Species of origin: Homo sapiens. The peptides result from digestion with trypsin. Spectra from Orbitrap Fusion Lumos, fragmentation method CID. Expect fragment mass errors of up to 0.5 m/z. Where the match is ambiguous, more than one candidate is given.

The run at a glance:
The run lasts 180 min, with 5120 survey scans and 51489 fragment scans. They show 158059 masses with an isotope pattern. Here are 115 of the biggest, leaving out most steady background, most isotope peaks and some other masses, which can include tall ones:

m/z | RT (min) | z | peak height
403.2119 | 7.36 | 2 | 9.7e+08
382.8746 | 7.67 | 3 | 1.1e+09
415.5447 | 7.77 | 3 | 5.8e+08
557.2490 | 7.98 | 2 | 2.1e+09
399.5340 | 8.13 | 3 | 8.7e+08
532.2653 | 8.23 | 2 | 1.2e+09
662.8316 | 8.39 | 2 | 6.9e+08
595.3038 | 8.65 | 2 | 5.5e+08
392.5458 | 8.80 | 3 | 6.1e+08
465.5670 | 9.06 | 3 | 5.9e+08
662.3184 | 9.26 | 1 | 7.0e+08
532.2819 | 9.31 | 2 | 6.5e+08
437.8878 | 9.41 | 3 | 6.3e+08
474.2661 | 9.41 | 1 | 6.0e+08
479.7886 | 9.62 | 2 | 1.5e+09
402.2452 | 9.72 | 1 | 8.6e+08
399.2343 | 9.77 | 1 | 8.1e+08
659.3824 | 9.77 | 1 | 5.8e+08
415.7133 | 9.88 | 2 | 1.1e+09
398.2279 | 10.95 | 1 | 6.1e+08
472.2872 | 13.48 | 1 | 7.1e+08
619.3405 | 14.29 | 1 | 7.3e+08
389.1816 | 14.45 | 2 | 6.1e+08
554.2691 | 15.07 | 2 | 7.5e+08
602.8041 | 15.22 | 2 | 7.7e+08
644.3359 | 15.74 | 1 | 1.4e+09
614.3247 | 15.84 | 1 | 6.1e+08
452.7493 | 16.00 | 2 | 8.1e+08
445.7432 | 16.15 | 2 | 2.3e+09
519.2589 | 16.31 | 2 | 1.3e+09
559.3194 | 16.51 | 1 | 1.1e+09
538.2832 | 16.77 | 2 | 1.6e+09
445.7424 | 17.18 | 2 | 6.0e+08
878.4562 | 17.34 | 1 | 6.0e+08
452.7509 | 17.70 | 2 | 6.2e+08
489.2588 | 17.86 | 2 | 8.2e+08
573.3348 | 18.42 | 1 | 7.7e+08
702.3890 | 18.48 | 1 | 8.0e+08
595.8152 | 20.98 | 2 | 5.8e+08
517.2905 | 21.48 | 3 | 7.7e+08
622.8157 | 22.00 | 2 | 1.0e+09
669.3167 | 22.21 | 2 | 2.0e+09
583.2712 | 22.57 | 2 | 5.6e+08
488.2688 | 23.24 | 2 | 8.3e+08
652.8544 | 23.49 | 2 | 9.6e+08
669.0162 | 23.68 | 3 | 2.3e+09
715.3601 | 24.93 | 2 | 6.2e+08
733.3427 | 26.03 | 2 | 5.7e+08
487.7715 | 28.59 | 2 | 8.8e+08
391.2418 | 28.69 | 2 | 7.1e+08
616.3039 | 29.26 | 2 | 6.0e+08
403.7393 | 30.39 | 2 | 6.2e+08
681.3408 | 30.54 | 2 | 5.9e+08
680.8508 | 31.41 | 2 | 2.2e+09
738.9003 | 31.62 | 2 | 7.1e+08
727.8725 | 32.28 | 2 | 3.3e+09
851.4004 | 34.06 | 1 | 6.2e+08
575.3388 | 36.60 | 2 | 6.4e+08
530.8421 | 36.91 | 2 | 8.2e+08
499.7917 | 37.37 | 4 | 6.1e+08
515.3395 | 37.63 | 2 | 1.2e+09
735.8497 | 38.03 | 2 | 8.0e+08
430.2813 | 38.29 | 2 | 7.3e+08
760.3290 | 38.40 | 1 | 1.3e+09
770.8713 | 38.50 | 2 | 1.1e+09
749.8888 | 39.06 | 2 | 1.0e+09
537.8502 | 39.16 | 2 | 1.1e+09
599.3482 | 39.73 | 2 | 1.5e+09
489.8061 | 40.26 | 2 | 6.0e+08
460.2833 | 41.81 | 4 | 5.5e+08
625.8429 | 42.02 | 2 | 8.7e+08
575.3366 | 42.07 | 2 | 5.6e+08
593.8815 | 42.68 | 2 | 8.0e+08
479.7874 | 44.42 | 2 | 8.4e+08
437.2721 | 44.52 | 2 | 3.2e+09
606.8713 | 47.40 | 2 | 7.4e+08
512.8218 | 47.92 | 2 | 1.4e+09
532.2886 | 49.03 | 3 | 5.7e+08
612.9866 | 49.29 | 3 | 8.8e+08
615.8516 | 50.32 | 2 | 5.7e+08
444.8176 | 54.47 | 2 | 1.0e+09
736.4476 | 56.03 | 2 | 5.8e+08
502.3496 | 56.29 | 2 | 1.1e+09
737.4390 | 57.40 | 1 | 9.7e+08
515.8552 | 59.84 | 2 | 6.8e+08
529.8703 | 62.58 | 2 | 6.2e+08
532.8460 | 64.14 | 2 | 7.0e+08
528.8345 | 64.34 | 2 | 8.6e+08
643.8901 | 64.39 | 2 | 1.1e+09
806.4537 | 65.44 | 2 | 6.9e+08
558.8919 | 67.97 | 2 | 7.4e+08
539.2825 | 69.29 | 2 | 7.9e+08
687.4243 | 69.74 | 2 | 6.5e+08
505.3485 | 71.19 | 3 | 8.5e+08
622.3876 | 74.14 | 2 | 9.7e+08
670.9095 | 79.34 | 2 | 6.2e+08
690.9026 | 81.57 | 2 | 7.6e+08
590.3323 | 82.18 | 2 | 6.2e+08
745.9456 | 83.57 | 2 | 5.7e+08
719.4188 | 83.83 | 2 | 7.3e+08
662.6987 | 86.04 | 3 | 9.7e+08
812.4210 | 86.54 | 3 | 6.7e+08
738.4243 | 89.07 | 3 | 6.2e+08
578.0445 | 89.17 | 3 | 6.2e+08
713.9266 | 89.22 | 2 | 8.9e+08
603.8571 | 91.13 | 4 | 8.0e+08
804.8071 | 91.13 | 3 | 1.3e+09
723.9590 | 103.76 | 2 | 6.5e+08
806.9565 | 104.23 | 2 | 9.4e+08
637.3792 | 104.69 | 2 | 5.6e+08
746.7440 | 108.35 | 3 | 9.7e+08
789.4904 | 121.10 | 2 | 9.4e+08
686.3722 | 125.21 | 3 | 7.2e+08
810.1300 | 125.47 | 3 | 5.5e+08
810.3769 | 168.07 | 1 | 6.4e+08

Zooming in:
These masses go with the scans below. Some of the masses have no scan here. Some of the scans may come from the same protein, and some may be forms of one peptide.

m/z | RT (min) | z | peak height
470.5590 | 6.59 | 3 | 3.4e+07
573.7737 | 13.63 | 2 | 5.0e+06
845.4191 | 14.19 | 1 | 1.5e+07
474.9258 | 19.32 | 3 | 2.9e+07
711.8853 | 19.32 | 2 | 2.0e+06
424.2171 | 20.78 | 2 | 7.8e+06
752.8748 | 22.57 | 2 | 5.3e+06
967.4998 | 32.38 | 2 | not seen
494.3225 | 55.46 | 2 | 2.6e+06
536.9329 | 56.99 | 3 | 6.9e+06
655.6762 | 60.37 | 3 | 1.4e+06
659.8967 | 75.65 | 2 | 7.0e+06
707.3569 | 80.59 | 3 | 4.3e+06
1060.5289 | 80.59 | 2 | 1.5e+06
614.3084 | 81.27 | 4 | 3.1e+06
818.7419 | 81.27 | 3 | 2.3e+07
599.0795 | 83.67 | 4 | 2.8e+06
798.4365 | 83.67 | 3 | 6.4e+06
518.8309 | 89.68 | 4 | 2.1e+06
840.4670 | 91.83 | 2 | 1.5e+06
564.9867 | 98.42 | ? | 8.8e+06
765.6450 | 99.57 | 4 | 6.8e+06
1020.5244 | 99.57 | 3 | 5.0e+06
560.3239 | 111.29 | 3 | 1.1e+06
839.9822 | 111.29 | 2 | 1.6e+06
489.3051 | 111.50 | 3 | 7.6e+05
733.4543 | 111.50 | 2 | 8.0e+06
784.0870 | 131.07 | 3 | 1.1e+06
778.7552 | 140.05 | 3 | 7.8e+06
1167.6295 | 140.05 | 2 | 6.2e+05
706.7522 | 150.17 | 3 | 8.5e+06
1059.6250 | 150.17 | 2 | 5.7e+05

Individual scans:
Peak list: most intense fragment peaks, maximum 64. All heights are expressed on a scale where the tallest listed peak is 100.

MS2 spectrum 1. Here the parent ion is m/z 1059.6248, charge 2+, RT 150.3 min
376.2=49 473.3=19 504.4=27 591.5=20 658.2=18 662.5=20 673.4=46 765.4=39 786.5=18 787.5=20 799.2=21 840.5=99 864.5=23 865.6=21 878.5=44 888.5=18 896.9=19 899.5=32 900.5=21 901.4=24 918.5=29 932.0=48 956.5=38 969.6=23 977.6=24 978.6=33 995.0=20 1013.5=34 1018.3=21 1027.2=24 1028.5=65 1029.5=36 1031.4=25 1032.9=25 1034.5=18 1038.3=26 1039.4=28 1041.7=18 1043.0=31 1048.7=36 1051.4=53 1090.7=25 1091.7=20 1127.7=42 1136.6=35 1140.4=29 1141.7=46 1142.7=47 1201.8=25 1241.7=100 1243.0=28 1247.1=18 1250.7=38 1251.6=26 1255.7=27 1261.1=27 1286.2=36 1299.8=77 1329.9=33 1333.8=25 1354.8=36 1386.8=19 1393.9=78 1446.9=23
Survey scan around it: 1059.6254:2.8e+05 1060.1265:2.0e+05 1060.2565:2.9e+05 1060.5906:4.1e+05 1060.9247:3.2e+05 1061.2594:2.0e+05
Assignment: [+229.1629]-VSQEILELLNTTTAK[+229.1629]
How sure: high, 99%
Annotated peaks:
- 376.2: y(1)
- 673.4: b(4)
- 786.5: b(5)
- 864.5: y(6)
- 899.5: b(6)
- 900.5: b(6) isotope
- 977.6: y(7)
- 1028.5: b(7)
- 1029.5: b(7) isotope
- 1090.7: y(8)
- 1091.7: y(8) isotope
- 1141.7: b(8)

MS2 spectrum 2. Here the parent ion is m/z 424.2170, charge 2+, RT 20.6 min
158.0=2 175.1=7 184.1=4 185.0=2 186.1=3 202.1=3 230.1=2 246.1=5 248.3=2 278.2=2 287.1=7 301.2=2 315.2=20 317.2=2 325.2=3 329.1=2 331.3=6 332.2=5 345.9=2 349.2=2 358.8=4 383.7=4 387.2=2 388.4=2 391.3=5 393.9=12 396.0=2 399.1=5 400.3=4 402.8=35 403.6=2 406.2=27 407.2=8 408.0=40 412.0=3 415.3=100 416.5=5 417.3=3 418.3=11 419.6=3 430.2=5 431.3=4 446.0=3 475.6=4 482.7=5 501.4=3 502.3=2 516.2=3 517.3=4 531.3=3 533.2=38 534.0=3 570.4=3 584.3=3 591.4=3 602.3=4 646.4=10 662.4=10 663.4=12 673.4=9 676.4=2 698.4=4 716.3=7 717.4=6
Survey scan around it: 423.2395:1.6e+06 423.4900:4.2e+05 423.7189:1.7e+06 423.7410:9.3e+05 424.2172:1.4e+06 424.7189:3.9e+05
Assignment: not identified

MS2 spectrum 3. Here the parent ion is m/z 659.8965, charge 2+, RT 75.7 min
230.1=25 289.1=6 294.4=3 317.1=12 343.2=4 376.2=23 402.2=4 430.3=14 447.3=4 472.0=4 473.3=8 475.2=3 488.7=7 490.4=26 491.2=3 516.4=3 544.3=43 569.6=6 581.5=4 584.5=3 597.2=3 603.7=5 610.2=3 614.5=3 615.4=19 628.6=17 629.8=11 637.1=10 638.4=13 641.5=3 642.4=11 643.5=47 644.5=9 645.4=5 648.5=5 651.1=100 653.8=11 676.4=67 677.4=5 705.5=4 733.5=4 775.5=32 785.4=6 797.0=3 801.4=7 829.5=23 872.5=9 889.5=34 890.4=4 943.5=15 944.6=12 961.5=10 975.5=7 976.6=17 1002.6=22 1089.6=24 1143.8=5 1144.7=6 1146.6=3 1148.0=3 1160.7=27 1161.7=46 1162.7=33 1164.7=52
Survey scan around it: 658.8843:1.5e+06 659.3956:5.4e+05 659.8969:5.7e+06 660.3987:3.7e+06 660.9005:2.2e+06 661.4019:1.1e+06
Assignment: [+229.1629]-SLNVWNK[+229.1629]
How sure: high, 99%
Annotated peaks:
- 289.1: a(1)
- 317.1: b(1)
- 376.2: y(1)
- 430.3: b(2)
- 473.3: y(2)-NH3
- 490.4: y(2)
- 516.4: a(3)
- 544.3: b(3)
- 615.4: a(4)
- 643.5: b(4)
- 644.5: b(4) isotope
- 651.1: precursor-H2O++
- 676.4: y(3)
- 677.4: y(3) isotope
- 775.5: y(4)
- 829.5: b(5)
- 872.5: y(5)-NH3
- 889.5: y(5)
- 890.4: y(5) isotope
- 943.5: b(6)
- 1002.6: y(6)

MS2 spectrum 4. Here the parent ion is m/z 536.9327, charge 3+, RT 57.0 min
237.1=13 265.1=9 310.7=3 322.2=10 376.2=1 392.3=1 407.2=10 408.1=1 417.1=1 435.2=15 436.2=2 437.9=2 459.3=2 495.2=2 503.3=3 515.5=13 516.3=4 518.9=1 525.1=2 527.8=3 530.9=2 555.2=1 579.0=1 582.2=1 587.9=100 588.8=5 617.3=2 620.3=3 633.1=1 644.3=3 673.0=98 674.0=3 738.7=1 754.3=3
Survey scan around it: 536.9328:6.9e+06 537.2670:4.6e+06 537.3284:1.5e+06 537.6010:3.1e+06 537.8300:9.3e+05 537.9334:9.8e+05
Assignment: TYGLPC[+57.0215]HC[+57.0215]PFK[+229.1629]
How sure: high, 99%
Annotated peaks:
- 237.1: a(2)
- 265.1: b(2)
- 310.7: y(3)++
- 322.2: b(3)
- 407.2: a(4)
- 435.2: b(4)
- 436.2: b(4) isotope
- 503.3: y(10)+++
- 587.9: y(7)++
- 620.3: y(3)
- 644.3: y(8)++
- 673.0: y(9)++
- 754.3: y(10)++

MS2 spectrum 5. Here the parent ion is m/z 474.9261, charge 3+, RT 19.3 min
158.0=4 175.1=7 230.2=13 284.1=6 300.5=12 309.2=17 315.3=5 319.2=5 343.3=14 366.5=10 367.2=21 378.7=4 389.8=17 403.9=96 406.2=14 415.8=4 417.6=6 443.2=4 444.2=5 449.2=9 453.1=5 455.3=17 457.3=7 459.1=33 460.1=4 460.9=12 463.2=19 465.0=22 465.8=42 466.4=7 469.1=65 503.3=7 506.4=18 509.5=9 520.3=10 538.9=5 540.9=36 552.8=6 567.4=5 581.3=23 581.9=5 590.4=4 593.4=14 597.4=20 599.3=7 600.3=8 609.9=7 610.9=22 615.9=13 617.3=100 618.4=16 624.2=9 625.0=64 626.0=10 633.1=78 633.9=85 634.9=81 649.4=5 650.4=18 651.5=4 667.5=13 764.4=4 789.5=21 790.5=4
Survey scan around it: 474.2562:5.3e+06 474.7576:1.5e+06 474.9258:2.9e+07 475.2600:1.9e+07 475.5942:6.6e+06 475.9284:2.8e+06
Assignment: [+229.1629]-LYSGRPNSGSR
How sure: high, 99%
Annotated peaks:
- 175.1: y(1)
- 309.2: y(6)++
- 315.3: a(1)
- 319.2: y(3)
- 343.3: b(1)
- 403.9: b(5)++
- 406.2: y(4)
- 415.8: y(8)++
- 459.1: y(9)++
- 469.1: precursor-H2O+++
- 503.3: y(5)-NH3
- 506.4: b(2)
- 509.5: b(7)++
- 520.3: y(5)
- 540.9: y(10)++
- 552.8: b(8)++
- 581.3: b(9)++
- 593.4: b(3)
- 599.3: y(6)-H2O
- 600.3: y(6)-NH3
- 615.9: b(10)-H2O++
- 617.3: y(6)
- 618.4: y(6) isotope
- 625.0: b(10)++
- 650.4: b(4)
- 651.5: b(4) isotope
- 789.5: b(5)-NH3
- 790.5: b(5)-NH3 isotope

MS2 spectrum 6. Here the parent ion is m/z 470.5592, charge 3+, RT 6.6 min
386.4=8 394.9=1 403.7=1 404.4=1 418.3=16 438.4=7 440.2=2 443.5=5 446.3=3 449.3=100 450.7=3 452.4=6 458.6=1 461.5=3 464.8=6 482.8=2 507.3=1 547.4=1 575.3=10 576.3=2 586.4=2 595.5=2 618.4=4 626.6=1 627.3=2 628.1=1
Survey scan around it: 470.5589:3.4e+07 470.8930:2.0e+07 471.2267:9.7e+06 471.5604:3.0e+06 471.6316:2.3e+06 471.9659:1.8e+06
Assignment: [+229.1629]-SEEGRDM[+15.9949]ANR
How sure: high, 99%
Annotated peaks:
- 418.3: y(7)++ or a(2)
- 446.3: b(2)
- 452.4: b(6)++
- 482.8: y(8)++
- 575.3: b(3)
- 576.3: b(3) isotope
- 618.4: b(9)++

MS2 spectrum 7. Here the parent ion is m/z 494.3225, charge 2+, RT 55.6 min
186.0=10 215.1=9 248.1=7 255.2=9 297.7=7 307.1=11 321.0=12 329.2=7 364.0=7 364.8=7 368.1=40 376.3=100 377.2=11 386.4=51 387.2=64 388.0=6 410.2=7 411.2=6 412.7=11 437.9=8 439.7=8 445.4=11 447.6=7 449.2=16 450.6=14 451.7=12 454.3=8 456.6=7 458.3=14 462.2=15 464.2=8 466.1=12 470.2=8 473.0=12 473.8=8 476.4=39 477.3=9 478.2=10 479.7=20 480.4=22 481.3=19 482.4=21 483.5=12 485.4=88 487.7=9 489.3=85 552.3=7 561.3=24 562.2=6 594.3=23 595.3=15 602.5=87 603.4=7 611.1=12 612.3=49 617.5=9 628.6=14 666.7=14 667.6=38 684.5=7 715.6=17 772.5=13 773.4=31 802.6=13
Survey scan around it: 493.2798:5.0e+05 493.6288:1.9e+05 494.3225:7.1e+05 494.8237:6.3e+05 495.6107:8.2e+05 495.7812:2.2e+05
Assignment: not identified

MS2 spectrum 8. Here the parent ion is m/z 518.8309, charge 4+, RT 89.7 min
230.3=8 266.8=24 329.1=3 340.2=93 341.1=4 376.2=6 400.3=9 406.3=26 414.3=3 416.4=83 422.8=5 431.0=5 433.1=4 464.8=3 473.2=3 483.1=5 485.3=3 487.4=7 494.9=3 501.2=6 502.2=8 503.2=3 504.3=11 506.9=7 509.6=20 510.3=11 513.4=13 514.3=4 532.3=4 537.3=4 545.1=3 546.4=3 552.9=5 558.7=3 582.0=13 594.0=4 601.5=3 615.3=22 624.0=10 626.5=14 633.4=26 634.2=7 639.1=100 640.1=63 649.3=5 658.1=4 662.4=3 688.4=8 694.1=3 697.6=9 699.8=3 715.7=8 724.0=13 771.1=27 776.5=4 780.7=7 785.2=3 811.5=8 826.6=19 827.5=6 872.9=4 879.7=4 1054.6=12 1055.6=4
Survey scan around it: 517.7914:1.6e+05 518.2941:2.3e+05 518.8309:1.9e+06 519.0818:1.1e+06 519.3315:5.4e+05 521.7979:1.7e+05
Assignment: [+229.1629]-VAILAELDK[+229.1629]EK[+229.1629]R
How sure: high, 99%
Annotated peaks:
- 266.8: y(2)++
- 400.3: b(2)
- 416.4: y(6)+++
- 485.3: a(3)
- 513.4: b(3)
- 514.3: b(3) isotope
- 532.3: y(2)
- 582.0: y(11)+++
- 624.0: y(6)++
- 626.5: b(4)
- 633.4: b(11)+++
- 688.4: y(7)++
- 697.6: b(5)
- 724.0: y(8)++
- 771.1: b(10)++
- 780.7: y(9)++
- 826.6: b(6)
- 827.5: b(6) isotope
- 1054.6: b(8)
- 1055.6: b(8) isotope

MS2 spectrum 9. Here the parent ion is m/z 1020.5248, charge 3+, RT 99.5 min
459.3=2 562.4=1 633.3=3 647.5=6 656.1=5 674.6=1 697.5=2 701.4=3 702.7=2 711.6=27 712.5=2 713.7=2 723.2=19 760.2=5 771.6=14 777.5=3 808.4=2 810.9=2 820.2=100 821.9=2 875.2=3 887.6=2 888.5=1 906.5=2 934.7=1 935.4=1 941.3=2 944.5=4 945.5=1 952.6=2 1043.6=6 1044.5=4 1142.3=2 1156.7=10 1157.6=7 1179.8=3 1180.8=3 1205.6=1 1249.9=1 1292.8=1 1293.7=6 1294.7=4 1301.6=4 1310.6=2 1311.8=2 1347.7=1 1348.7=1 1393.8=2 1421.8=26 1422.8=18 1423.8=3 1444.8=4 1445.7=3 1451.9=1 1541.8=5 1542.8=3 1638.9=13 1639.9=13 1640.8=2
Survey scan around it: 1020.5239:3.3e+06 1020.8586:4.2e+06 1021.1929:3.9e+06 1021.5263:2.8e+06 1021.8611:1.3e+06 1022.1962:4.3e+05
Assignment: [+229.1629]-NDIEWGVLHQPPPPAGSEEGSAWK[+229.1629]
How sure: high, 99%
Annotated peaks:
- 459.3: b(2)
- 633.3: y(3)
- 647.5: b(9)++
- 701.4: b(4)
- 711.6: b(10)++
- 723.2: y(12)++
- 771.6: y(13)++
- 777.5: y(5)
- 820.2: y(14)++
- 941.3: b(15)++
- 944.5: b(6)
- 945.5: b(6) isotope
- 952.6: y(16)++
- 1043.6: b(7)
- 1044.5: b(7) isotope
- 1156.7: b(8)
- 1157.6: b(8) isotope
- 1293.7: b(9)
- 1294.7: b(9) isotope
- 1421.8: b(10)
- 1422.8: b(10) isotope
- 1444.8: y(12)
- 1445.7: y(12) isotope
- 1541.8: y(13)
- 1542.8: y(13) isotope
- 1638.9: y(14)
- 1639.9: y(14) isotope

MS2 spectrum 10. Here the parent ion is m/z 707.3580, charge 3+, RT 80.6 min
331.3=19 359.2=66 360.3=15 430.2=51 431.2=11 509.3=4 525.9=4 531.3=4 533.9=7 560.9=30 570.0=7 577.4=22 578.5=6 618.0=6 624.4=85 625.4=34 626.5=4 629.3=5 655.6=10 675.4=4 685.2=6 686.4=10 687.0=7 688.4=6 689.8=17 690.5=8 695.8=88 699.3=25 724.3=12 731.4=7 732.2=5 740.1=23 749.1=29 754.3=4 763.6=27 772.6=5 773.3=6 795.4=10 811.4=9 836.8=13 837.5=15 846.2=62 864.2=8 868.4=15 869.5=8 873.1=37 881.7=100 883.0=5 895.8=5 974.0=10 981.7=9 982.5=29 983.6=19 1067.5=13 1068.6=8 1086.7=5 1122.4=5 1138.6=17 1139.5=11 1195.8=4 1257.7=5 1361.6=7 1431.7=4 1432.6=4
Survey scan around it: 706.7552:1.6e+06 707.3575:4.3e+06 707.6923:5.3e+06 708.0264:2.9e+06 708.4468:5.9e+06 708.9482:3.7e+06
Assignment: [+229.1629]-TPPVPDSGSANGSFFAPSR
How sure: high, 99%
Annotated peaks:
- 331.3: b(1)
- 359.2: y(3)
- 360.3: y(3) isotope
- 430.2: y(4)
- 431.2: y(4) isotope
- 560.9: b(10)-H2O++
- 570.0: b(10)++
- 577.4: y(5)
- 578.5: y(5) isotope
- 618.0: b(11)-H2O++
- 624.4: b(4)
- 625.4: b(4) isotope
- 655.6: b(12)++
- 689.8: b(13)-H2O++
- 699.3: b(13)++
- 724.3: y(6)
- 749.1: y(15)++
- 763.6: b(14)-H2O++
- 772.6: b(14)++
- 811.4: y(7)
- 846.2: b(15)++
- 868.4: y(8)
- 869.5: y(8) isotope
- 881.7: b(16)++
- 982.5: y(9)
- 983.6: y(9) isotope
- 1067.5: b(9)
- 1068.6: b(9) isotope
- 1138.6: b(10)
- 1139.5: b(10) isotope

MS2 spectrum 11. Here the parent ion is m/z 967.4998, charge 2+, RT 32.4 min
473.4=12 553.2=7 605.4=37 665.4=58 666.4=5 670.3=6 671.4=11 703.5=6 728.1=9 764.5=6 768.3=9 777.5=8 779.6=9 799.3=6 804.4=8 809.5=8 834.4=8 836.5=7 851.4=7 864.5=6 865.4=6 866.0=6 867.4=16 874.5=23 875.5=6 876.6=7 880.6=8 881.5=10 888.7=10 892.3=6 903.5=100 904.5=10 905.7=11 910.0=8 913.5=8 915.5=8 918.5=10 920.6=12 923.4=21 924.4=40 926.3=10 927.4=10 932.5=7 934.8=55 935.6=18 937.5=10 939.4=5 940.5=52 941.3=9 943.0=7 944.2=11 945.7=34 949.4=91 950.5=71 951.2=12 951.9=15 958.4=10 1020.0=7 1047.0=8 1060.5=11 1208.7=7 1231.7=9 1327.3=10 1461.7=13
Assignment: [+229.1629]-ERTEEPMETEPK[+229.1629]
How sure: fairly high, 90%
Annotated peaks:
- 473.4: y(2)
- 703.5: y(4)
- 874.5: b(5)
- 875.5: b(5) isotope
- 958.4: precursor-H2O++
- 1060.5: y(7)
- 1231.7: b(8)
- 1461.7: b(10)

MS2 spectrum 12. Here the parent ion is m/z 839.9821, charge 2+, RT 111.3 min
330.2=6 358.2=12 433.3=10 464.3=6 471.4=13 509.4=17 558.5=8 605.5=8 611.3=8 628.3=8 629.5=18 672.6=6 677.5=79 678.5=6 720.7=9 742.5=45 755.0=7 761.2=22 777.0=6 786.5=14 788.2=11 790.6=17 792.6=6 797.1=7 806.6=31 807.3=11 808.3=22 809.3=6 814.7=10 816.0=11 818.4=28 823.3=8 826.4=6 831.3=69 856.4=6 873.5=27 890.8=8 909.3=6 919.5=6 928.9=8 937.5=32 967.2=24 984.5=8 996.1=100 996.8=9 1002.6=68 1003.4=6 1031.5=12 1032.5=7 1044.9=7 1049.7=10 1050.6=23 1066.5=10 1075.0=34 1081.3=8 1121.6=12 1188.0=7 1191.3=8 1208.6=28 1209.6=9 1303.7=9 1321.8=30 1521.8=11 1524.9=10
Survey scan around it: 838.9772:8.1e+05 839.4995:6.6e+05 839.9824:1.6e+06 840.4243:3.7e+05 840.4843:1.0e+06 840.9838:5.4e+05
Assignment: [+229.1629]-QISALMEPFGK[+229.1629]
How sure: high, 99%
Annotated peaks:
- 330.2: a(1)
- 358.2: b(1)
- 433.3: y(2)
- 471.4: b(2)
- 558.5: b(3)
- 611.3: b(4)-H2O
- 629.5: b(4)
- 677.5: y(4)
- 678.5: y(4) isotope
- 742.5: b(5)
- 806.6: y(5)
- 831.3: precursor-H2O++
- 856.4: b(6)-NH3
- 873.5: b(6)
- 919.5: y(6)-H2O
- 937.5: y(6)
- 984.5: b(7)-H2O
- 1002.6: b(7)
- 1003.4: b(7) isotope
- 1050.6: y(7)
- 1121.6: y(8)
- 1208.6: y(9)
- 1209.6: y(9) isotope
- 1303.7: b(10)
- 1321.8: y(10)

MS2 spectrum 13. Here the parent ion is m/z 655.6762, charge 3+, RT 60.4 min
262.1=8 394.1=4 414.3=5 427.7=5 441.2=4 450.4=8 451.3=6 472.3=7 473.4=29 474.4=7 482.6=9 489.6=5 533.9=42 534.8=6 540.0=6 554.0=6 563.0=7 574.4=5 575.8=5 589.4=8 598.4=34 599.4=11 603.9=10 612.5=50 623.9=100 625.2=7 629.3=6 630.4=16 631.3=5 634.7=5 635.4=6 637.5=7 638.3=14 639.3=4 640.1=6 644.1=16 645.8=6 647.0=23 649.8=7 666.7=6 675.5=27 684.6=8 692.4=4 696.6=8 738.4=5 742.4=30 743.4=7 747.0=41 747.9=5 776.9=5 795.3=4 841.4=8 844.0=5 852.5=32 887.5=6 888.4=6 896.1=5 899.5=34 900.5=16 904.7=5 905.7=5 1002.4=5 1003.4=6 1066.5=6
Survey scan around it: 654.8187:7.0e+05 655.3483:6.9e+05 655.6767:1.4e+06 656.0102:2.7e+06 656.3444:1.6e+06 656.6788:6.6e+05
Assignment: [+229.1629]-AGNWPGSPQVSGPSPAAR
How sure: fairly high, 90%
Annotated peaks:
- 414.3: y(4)
- 472.3: b(3)
- 533.9: y(11)++
- 598.4: y(6)
- 599.4: y(6) isotope
- 612.5: b(10)++
- 630.4: a(4)
- 638.3: y(7)-NH3
- 639.3: y(7)-NH3 isotope
- 647.0: b(11)-H2O++
- 675.5: b(12)-H2O++
- 742.4: y(8)
- 743.4: y(8) isotope
- 747.0: y(15)++
- 841.4: y(9)
- 899.5: b(7)
- 900.5: b(7) isotope
- 1066.5: y(11)

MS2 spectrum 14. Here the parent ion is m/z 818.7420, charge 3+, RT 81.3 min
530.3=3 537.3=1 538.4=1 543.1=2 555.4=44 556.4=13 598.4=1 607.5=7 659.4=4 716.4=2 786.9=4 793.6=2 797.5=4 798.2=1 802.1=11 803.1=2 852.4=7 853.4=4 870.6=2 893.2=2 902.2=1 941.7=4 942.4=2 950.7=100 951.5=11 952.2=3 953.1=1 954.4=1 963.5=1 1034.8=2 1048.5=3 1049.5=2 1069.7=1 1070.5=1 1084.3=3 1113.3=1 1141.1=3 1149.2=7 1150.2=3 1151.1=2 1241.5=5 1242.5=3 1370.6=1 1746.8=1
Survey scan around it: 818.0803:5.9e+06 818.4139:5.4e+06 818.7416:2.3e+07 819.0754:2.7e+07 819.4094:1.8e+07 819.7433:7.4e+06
Assignment: [+229.1629]-SFSWDNC[+57.0215]DEGK[+229.1629]DPAVIR
How sure: high, 99%
Annotated peaks:
- 555.4: y(5)
- 556.4: y(5) isotope
- 607.5: y(9)++
- 802.1: y(12)++
- 852.4: b(5)
- 853.4: b(5) isotope
- 950.7: b(12)++
- 1034.8: b(14)++
- 1084.3: b(15)++
- 1241.5: b(8)
- 1242.5: b(8) isotope
- 1370.6: b(9)

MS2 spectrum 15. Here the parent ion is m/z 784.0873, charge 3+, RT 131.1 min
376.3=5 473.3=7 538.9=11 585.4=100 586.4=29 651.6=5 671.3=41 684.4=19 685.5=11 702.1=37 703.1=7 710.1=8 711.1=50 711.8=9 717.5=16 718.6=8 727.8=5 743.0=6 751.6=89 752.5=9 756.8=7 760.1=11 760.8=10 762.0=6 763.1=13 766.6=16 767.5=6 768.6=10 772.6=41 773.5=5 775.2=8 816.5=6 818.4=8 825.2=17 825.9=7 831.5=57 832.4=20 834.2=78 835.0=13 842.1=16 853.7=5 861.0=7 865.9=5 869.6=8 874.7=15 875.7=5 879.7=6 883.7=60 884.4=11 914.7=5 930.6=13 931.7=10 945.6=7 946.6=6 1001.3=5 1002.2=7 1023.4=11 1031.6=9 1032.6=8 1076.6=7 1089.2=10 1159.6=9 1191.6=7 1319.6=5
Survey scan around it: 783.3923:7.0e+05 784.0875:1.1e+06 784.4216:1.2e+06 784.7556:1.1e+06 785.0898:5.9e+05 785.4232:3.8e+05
Assignment: [+229.1629]-FIGAVNNMDQTVM[+15.9949]VPSLLR
How sure: high, 99%
Annotated peaks:
- 538.9: b(8)++
- 585.4: y(5)
- 586.4: y(5) isotope
- 684.4: y(6)
- 685.5: y(6) isotope
- 702.1: b(11)-H2O++
- 711.1: b(11)++
- 717.5: b(5)
- 718.6: b(5) isotope
- 751.6: b(12)-H2O++ or y(13)-H2O++
- 760.8: y(13)++ or b(12)++
- 831.5: y(7)
- 832.4: y(7) isotope
- 834.2: b(13)++
- 874.7: b(14)-H2O++
- 883.7: b(14)++
- 930.6: y(8)
- 931.7: y(8) isotope
- 945.6: b(7)
- 1031.6: y(9)
- 1032.6: y(9) isotope
- 1076.6: b(8)
- 1159.6: y(10)
- 1191.6: b(9)
- 1319.6: b(10)

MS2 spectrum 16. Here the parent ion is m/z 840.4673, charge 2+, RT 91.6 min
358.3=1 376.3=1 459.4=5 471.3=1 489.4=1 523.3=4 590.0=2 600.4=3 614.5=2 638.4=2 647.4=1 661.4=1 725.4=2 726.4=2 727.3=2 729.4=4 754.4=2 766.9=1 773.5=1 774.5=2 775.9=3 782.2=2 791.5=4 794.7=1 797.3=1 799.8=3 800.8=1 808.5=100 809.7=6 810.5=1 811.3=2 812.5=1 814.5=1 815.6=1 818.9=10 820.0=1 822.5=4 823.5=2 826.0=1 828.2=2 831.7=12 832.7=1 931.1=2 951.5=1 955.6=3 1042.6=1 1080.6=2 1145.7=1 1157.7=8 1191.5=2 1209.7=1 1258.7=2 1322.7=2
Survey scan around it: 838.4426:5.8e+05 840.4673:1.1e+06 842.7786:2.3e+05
Assignment: [+229.1629]-QLEELLSDM[+15.9949]K[+229.1629]
How sure: high, 99%
Annotated peaks:
- 523.3: y(2)
- 600.4: b(3)
- 729.4: b(4)
- 831.7: precursor-H2O++
- 955.6: b(6)
- 1157.7: b(8)

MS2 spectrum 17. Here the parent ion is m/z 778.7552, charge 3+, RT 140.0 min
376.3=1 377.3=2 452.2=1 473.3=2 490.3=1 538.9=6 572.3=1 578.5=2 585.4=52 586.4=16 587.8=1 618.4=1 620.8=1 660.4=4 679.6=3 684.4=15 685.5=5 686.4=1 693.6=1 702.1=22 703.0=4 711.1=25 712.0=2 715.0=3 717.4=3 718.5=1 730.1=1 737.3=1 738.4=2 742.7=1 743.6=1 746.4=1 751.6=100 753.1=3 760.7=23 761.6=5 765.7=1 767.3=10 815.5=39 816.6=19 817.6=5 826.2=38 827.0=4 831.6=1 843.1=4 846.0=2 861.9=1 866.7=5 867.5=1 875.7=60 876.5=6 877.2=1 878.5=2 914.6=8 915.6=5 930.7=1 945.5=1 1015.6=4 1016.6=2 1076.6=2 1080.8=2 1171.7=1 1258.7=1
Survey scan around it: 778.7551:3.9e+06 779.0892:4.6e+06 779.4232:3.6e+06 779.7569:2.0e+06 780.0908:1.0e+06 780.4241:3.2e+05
Compared with scan 15, the neutral mass is about 16.00 Da lighter. Recurring here: scan 15's b(5), b(8), b(11)++, y(5) and y(6). Shifted by that mass, divided by the ion's charge: that scan's b(13)++ to 826.2, b(14)++ to 875.7, y(7) to 815.5, y(8) to 914.6, y(9) to 1015.6.
Assignment: [+229.1629]-FIGAVNNMDQTVMVPSLLR
How sure: high, 99%
Annotated peaks:
- 585.4: y(5)
- 586.4: y(5) isotope
- 660.4: b(10)++
- 684.4: y(6)
- 685.5: y(6) isotope
- 702.1: b(11)-H2O++
- 711.1: b(11)++
- 717.4: b(5)
- 718.5: b(5) isotope
- 751.6: b(12)-H2O++
- 760.7: b(12)++
- 815.5: y(7)
- 816.6: y(7) isotope
- 826.2: b(13)++
- 875.7: b(14)++
- 914.6: y(8)
- 915.6: y(8) isotope
- 1015.6: y(9)
- 1016.6: y(9) isotope
- 1076.6: b(8)
- 1080.8: b(18)++
- 1258.7: y(11)

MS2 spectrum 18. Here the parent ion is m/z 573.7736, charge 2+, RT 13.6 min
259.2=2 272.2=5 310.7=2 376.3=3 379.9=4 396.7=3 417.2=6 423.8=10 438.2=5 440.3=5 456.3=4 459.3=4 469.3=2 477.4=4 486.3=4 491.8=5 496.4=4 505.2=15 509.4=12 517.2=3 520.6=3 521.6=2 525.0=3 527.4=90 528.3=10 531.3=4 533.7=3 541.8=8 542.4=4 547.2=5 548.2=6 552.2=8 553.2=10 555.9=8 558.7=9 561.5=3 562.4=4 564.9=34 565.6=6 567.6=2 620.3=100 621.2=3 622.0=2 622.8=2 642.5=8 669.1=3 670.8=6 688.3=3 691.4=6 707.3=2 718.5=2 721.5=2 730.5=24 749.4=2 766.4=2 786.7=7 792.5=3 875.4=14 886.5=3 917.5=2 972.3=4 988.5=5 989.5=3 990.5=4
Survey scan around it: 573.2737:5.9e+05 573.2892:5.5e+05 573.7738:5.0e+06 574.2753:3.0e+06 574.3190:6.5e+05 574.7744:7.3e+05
Assignment: [+229.1629]-C[+57.0215]DDSPAPR
How sure: fairly high, 95%
Annotated peaks:
- 272.2: y(2)
- 440.3: y(4)
- 505.2: b(2)
- 509.4: y(5)-H2O
- 527.4: y(5)
- 528.3: y(5) isotope
- 564.9: precursor-H2O++
- 620.3: b(3)
- 621.2: b(3) isotope
- 642.5: y(6)
- 707.3: b(4)
- 875.4: b(6)

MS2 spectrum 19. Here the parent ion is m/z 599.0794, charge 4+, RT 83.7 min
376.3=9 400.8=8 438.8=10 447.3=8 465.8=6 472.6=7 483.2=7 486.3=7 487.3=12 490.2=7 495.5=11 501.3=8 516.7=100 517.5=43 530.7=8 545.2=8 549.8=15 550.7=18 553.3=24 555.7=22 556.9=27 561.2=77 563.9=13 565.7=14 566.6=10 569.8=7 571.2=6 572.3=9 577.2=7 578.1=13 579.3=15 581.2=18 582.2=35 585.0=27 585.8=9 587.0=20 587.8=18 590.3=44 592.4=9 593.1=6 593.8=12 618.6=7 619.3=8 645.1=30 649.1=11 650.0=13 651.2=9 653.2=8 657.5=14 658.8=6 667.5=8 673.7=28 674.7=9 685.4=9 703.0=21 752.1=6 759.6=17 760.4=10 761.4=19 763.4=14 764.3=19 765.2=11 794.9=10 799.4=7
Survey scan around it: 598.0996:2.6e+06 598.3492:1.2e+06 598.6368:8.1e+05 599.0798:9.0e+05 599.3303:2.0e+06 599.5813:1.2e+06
Assignment: [+229.1629]-WSM[+15.9949]PELAEVEENK[+229.1629]K[+229.1629]
How sure: fairly high, 90%
Annotated peaks:
- 376.3: y(1)
- 530.7: b(7)++
- 582.2: y(11)+++
- 645.1: b(9)++
- 667.5: y(7)++
- 703.0: y(8)++
- 759.6: y(9)++

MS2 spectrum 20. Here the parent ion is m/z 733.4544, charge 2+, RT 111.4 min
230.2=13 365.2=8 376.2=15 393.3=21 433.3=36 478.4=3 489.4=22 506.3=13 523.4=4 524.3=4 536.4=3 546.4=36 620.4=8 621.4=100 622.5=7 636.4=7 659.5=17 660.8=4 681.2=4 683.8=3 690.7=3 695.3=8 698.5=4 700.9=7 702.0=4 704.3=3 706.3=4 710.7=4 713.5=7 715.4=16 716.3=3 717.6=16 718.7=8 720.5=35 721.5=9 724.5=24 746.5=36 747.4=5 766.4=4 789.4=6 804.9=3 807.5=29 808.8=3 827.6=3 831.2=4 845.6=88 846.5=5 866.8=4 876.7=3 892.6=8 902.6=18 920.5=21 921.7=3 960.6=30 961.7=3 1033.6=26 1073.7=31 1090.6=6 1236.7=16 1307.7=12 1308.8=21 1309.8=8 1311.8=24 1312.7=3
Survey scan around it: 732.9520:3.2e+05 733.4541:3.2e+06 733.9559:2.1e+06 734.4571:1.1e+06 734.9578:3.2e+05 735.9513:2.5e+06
Assignment: [+229.1629]-YLDVSILGK[+229.1629]
How sure: high, 99%
Annotated peaks:
- 365.2: a(1)
- 376.2: y(1)
- 393.3: b(1)
- 433.3: y(2)
- 478.4: a(2)
- 506.3: b(2)
- 546.4: y(3)
- 621.4: b(3)
- 622.5: b(3) isotope
- 659.5: y(4)
- 720.5: b(4)
- 721.5: b(4) isotope
- 724.5: precursor-H2O++
- 746.5: y(5)
- 747.4: y(5) isotope
- 789.4: b(5)-H2O
- 807.5: b(5)
- 827.6: y(6)-H2O
- 845.6: y(6)
- 846.5: y(6) isotope
- 892.6: a(6)
- 902.6: b(6)-H2O
- 920.5: b(6)
- 921.7: b(6) isotope
- 960.6: y(7)
- 961.7: y(7) isotope
- 1033.6: b(7)
- 1073.7: y(8)
- 1090.6: b(8)

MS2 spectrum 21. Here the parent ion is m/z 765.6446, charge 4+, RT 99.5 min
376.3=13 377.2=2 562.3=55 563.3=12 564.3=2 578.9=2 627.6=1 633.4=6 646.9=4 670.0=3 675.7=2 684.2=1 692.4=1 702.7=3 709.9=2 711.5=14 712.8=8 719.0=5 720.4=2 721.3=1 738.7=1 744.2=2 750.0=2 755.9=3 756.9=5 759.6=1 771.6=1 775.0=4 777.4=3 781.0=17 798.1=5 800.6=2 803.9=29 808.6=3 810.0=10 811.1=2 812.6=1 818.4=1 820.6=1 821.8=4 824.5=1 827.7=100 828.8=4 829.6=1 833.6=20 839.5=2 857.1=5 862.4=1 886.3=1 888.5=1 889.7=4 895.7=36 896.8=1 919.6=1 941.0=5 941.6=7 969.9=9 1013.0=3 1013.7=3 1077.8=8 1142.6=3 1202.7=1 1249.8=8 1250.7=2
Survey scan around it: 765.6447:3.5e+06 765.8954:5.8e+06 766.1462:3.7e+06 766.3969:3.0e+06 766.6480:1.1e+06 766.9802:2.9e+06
Same neutral mass as scan 9, in a different charge state and at about the same time. Recurring here: that scan's b(10)++, b(15)++, y(3) and y(5).
Assignment: [+229.1629]-NDIEWGVLHQPPPPAGSEEGSAWK[+229.1629]
How sure: high, 99%
Annotated peaks:
- 376.3: y(1)
- 377.2: y(1) isotope
- 562.3: y(2)
- 563.3: y(2) isotope
- 633.4: y(3)
- 711.5: b(10)++
- 777.4: y(5)
- 808.6: b(12)++
- 857.1: b(13)++
- 941.0: b(15)++
- 969.9: b(16)++
- 1013.0: b(17)++
- 1077.8: b(18)++
- 1249.8: b(22)++

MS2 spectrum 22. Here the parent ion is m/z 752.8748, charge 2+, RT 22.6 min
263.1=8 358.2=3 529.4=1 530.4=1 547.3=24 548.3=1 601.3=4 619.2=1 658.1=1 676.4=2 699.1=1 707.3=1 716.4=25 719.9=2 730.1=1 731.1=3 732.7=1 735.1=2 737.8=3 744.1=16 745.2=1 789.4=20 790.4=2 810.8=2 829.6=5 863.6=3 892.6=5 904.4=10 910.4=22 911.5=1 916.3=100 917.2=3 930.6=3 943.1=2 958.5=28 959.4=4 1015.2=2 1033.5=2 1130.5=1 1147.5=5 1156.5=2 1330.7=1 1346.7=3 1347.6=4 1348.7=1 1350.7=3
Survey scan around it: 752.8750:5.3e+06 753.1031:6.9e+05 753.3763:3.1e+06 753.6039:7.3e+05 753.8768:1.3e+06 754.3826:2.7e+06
Assignment: [+229.1629]-QNEDIEPTSSR
How sure: high, 99%
Annotated peaks:
- 358.2: b(1)
- 547.3: y(5)
- 548.3: y(5) isotope
- 601.3: b(3)
- 676.4: y(6)
- 716.4: b(4)
- 744.1: precursor-H2O++
- 789.4: y(7)
- 790.4: y(7) isotope
- 829.6: b(5)
- 904.4: y(8)
- 930.6: a(6)
- 958.5: b(6)
- 959.4: b(6) isotope
- 1147.5: y(10)
- 1330.7: b(10)

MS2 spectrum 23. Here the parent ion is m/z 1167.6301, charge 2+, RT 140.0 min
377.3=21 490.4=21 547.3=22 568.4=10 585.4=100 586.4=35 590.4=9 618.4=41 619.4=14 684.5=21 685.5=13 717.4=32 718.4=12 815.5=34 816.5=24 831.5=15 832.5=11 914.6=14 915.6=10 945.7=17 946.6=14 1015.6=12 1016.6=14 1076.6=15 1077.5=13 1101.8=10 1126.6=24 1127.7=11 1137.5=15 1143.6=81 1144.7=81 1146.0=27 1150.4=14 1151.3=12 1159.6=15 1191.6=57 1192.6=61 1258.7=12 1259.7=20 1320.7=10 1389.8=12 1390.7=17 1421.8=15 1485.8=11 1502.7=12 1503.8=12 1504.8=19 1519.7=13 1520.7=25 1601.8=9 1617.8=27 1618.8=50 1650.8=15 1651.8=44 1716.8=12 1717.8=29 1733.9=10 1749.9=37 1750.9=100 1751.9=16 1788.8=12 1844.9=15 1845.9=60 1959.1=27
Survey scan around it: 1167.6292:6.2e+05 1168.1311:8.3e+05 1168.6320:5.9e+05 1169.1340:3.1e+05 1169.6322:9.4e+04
Same neutral mass as scan 17, in a different charge state and at about the same time. The peaks in common include scan 17's b(5), b(8), y(5), y(6), y(7), y(8), y(9) and y(11).
Assignment: [+229.1629]-FIGAVNNMDQTVMVPSLLR
How sure: high, 99%
Annotated peaks:
- 377.3: b(1)
- 490.4: b(2)
- 547.3: b(3)
- 568.4: y(5)-NH3
- 585.4: y(5)
- 586.4: y(5) isotope
- 590.4: a(4)
- 618.4: b(4)
- 619.4: b(4) isotope
- 684.5: y(6)
- 717.4: b(5)
- 718.4: b(5) isotope
- 815.5: y(7)
- 831.5: b(6)
- 914.6: y(8)
- 915.6: y(8) isotope
- 945.7: b(7)
- 1015.6: y(9)
- 1076.6: b(8)
- 1077.5: b(8) isotope
- 1126.6: y(10)-NH3
- 1127.7: y(10)-NH3 isotope
- 1143.6: y(10)
- 1191.6: b(9)
- 1258.7: y(11)
- 1389.8: y(12)
- 1485.8: y(13)-H2O
- 1502.7: b(12)-NH3
- 1503.8: y(13)
- 1519.7: b(12)
- 1617.8: y(14)
- 1650.8: b(13)
- 1716.8: y(15)
- 1749.9: b(14)
- 1844.9: y(17)

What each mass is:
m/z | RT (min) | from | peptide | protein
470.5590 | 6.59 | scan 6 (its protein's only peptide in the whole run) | [+229.1629]-SEEGRDM[+15.9949]ANR | RHOC (rests on one peptide)
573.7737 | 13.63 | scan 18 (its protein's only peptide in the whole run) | [+229.1629]-C[+57.0215]DDSPAPR | UPF3A (rests on one peptide)
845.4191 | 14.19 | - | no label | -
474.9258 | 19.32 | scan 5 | [+229.1629]-LYSGRPNSGSR | SMTN
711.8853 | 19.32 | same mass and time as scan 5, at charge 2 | [+229.1629]-LYSGRPNSGSR | SMTN
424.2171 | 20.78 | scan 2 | no label | -
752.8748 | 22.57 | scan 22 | [+229.1629]-QNEDIEPTSSR | WDR70
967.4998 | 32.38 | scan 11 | [+229.1629]-ERTEEPMETEPK[+229.1629] | CHD4
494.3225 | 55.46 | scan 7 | no label | -
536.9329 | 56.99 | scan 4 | TYGLPC[+57.0215]HC[+57.0215]PFK[+229.1629] | GM2A
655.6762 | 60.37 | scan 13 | [+229.1629]-AGNWPGSPQVSGPSPAAR | MED14
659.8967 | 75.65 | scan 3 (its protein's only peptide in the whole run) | [+229.1629]-SLNVWNK[+229.1629] | C2orf69 (rests on one peptide)
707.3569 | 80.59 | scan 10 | [+229.1629]-TPPVPDSGSANGSFFAPSR | MID1IP1
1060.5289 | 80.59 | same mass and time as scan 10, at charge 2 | [+229.1629]-TPPVPDSGSANGSFFAPSR | MID1IP1
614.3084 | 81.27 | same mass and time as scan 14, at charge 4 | [+229.1629]-SFSWDNC[+57.0215]DEGK[+229.1629]DPAVIR | GM2A
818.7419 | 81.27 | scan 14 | [+229.1629]-SFSWDNC[+57.0215]DEGK[+229.1629]DPAVIR | GM2A
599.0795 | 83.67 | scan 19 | [+229.1629]-WSM[+15.9949]PELAEVEENK[+229.1629]K[+229.1629] | CHD4
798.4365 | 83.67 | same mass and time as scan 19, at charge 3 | [+229.1629]-WSM[+15.9949]PELAEVEENK[+229.1629]K[+229.1629] | CHD4
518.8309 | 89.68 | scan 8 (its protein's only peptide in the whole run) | [+229.1629]-VAILAELDK[+229.1629]EK[+229.1629]R | INIP (rests on one peptide)
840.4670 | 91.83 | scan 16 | [+229.1629]-QLEELLSDM[+15.9949]K[+229.1629] | CHD4 (or a close relative)
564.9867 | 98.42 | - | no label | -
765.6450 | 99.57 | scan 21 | [+229.1629]-NDIEWGVLHQPPPPAGSEEGSAWK[+229.1629] | MID1IP1
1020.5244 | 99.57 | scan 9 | [+229.1629]-NDIEWGVLHQPPPPAGSEEGSAWK[+229.1629] | MID1IP1
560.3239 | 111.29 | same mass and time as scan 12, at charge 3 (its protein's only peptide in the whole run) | [+229.1629]-QISALMEPFGK[+229.1629] | FASTKD3 (rests on one peptide)
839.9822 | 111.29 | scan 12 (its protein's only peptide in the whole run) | [+229.1629]-QISALMEPFGK[+229.1629] | FASTKD3 (rests on one peptide)
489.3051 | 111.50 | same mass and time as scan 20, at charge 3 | [+229.1629]-YLDVSILGK[+229.1629] | METTL3
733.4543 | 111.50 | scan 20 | [+229.1629]-YLDVSILGK[+229.1629] | METTL3
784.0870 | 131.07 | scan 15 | [+229.1629]-FIGAVNNMDQTVM[+15.9949]VPSLLR | MID1IP1
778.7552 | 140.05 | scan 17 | [+229.1629]-FIGAVNNMDQTVMVPSLLR | MID1IP1
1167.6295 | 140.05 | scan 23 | [+229.1629]-FIGAVNNMDQTVMVPSLLR | MID1IP1
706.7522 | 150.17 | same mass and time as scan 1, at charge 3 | [+229.1629]-VSQEILELLNTTTAK[+229.1629] | METTL3
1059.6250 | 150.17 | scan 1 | [+229.1629]-VSQEILELLNTTTAK[+229.1629] | METTL3

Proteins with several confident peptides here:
- Scans 1 and 20: 2 peptides of N(6)-adenosine-methyltransferase catalytic subunit METTL3 (METTL3, Q86U44). These scans cover residues 242-256 and 380-388 of its 580 residues.
- Scans 4 and 14: 2 peptides of Ganglioside GM2 activator (GM2A, P17900). These scans cover residues 33-49 and 131-141 of its 193 residues.
- Scans 9, 10, 15, 17, 21 and 23: 3 peptides of Mid1-interacting protein 1 (MID1IP1, Q9NPA3). These scans cover residues 21-39, 67-85 and 99-122 of its 183 residues.
- Scans 11, 16 and 19: 3 peptides of Chromodomain-helicase-DNA-binding protein 4 (CHD4, Q14839). These scans cover residues 1516-1529, 1625-1636 and 1856-1865 of its 1912 residues. 1 of the peptides could also come from a close relative.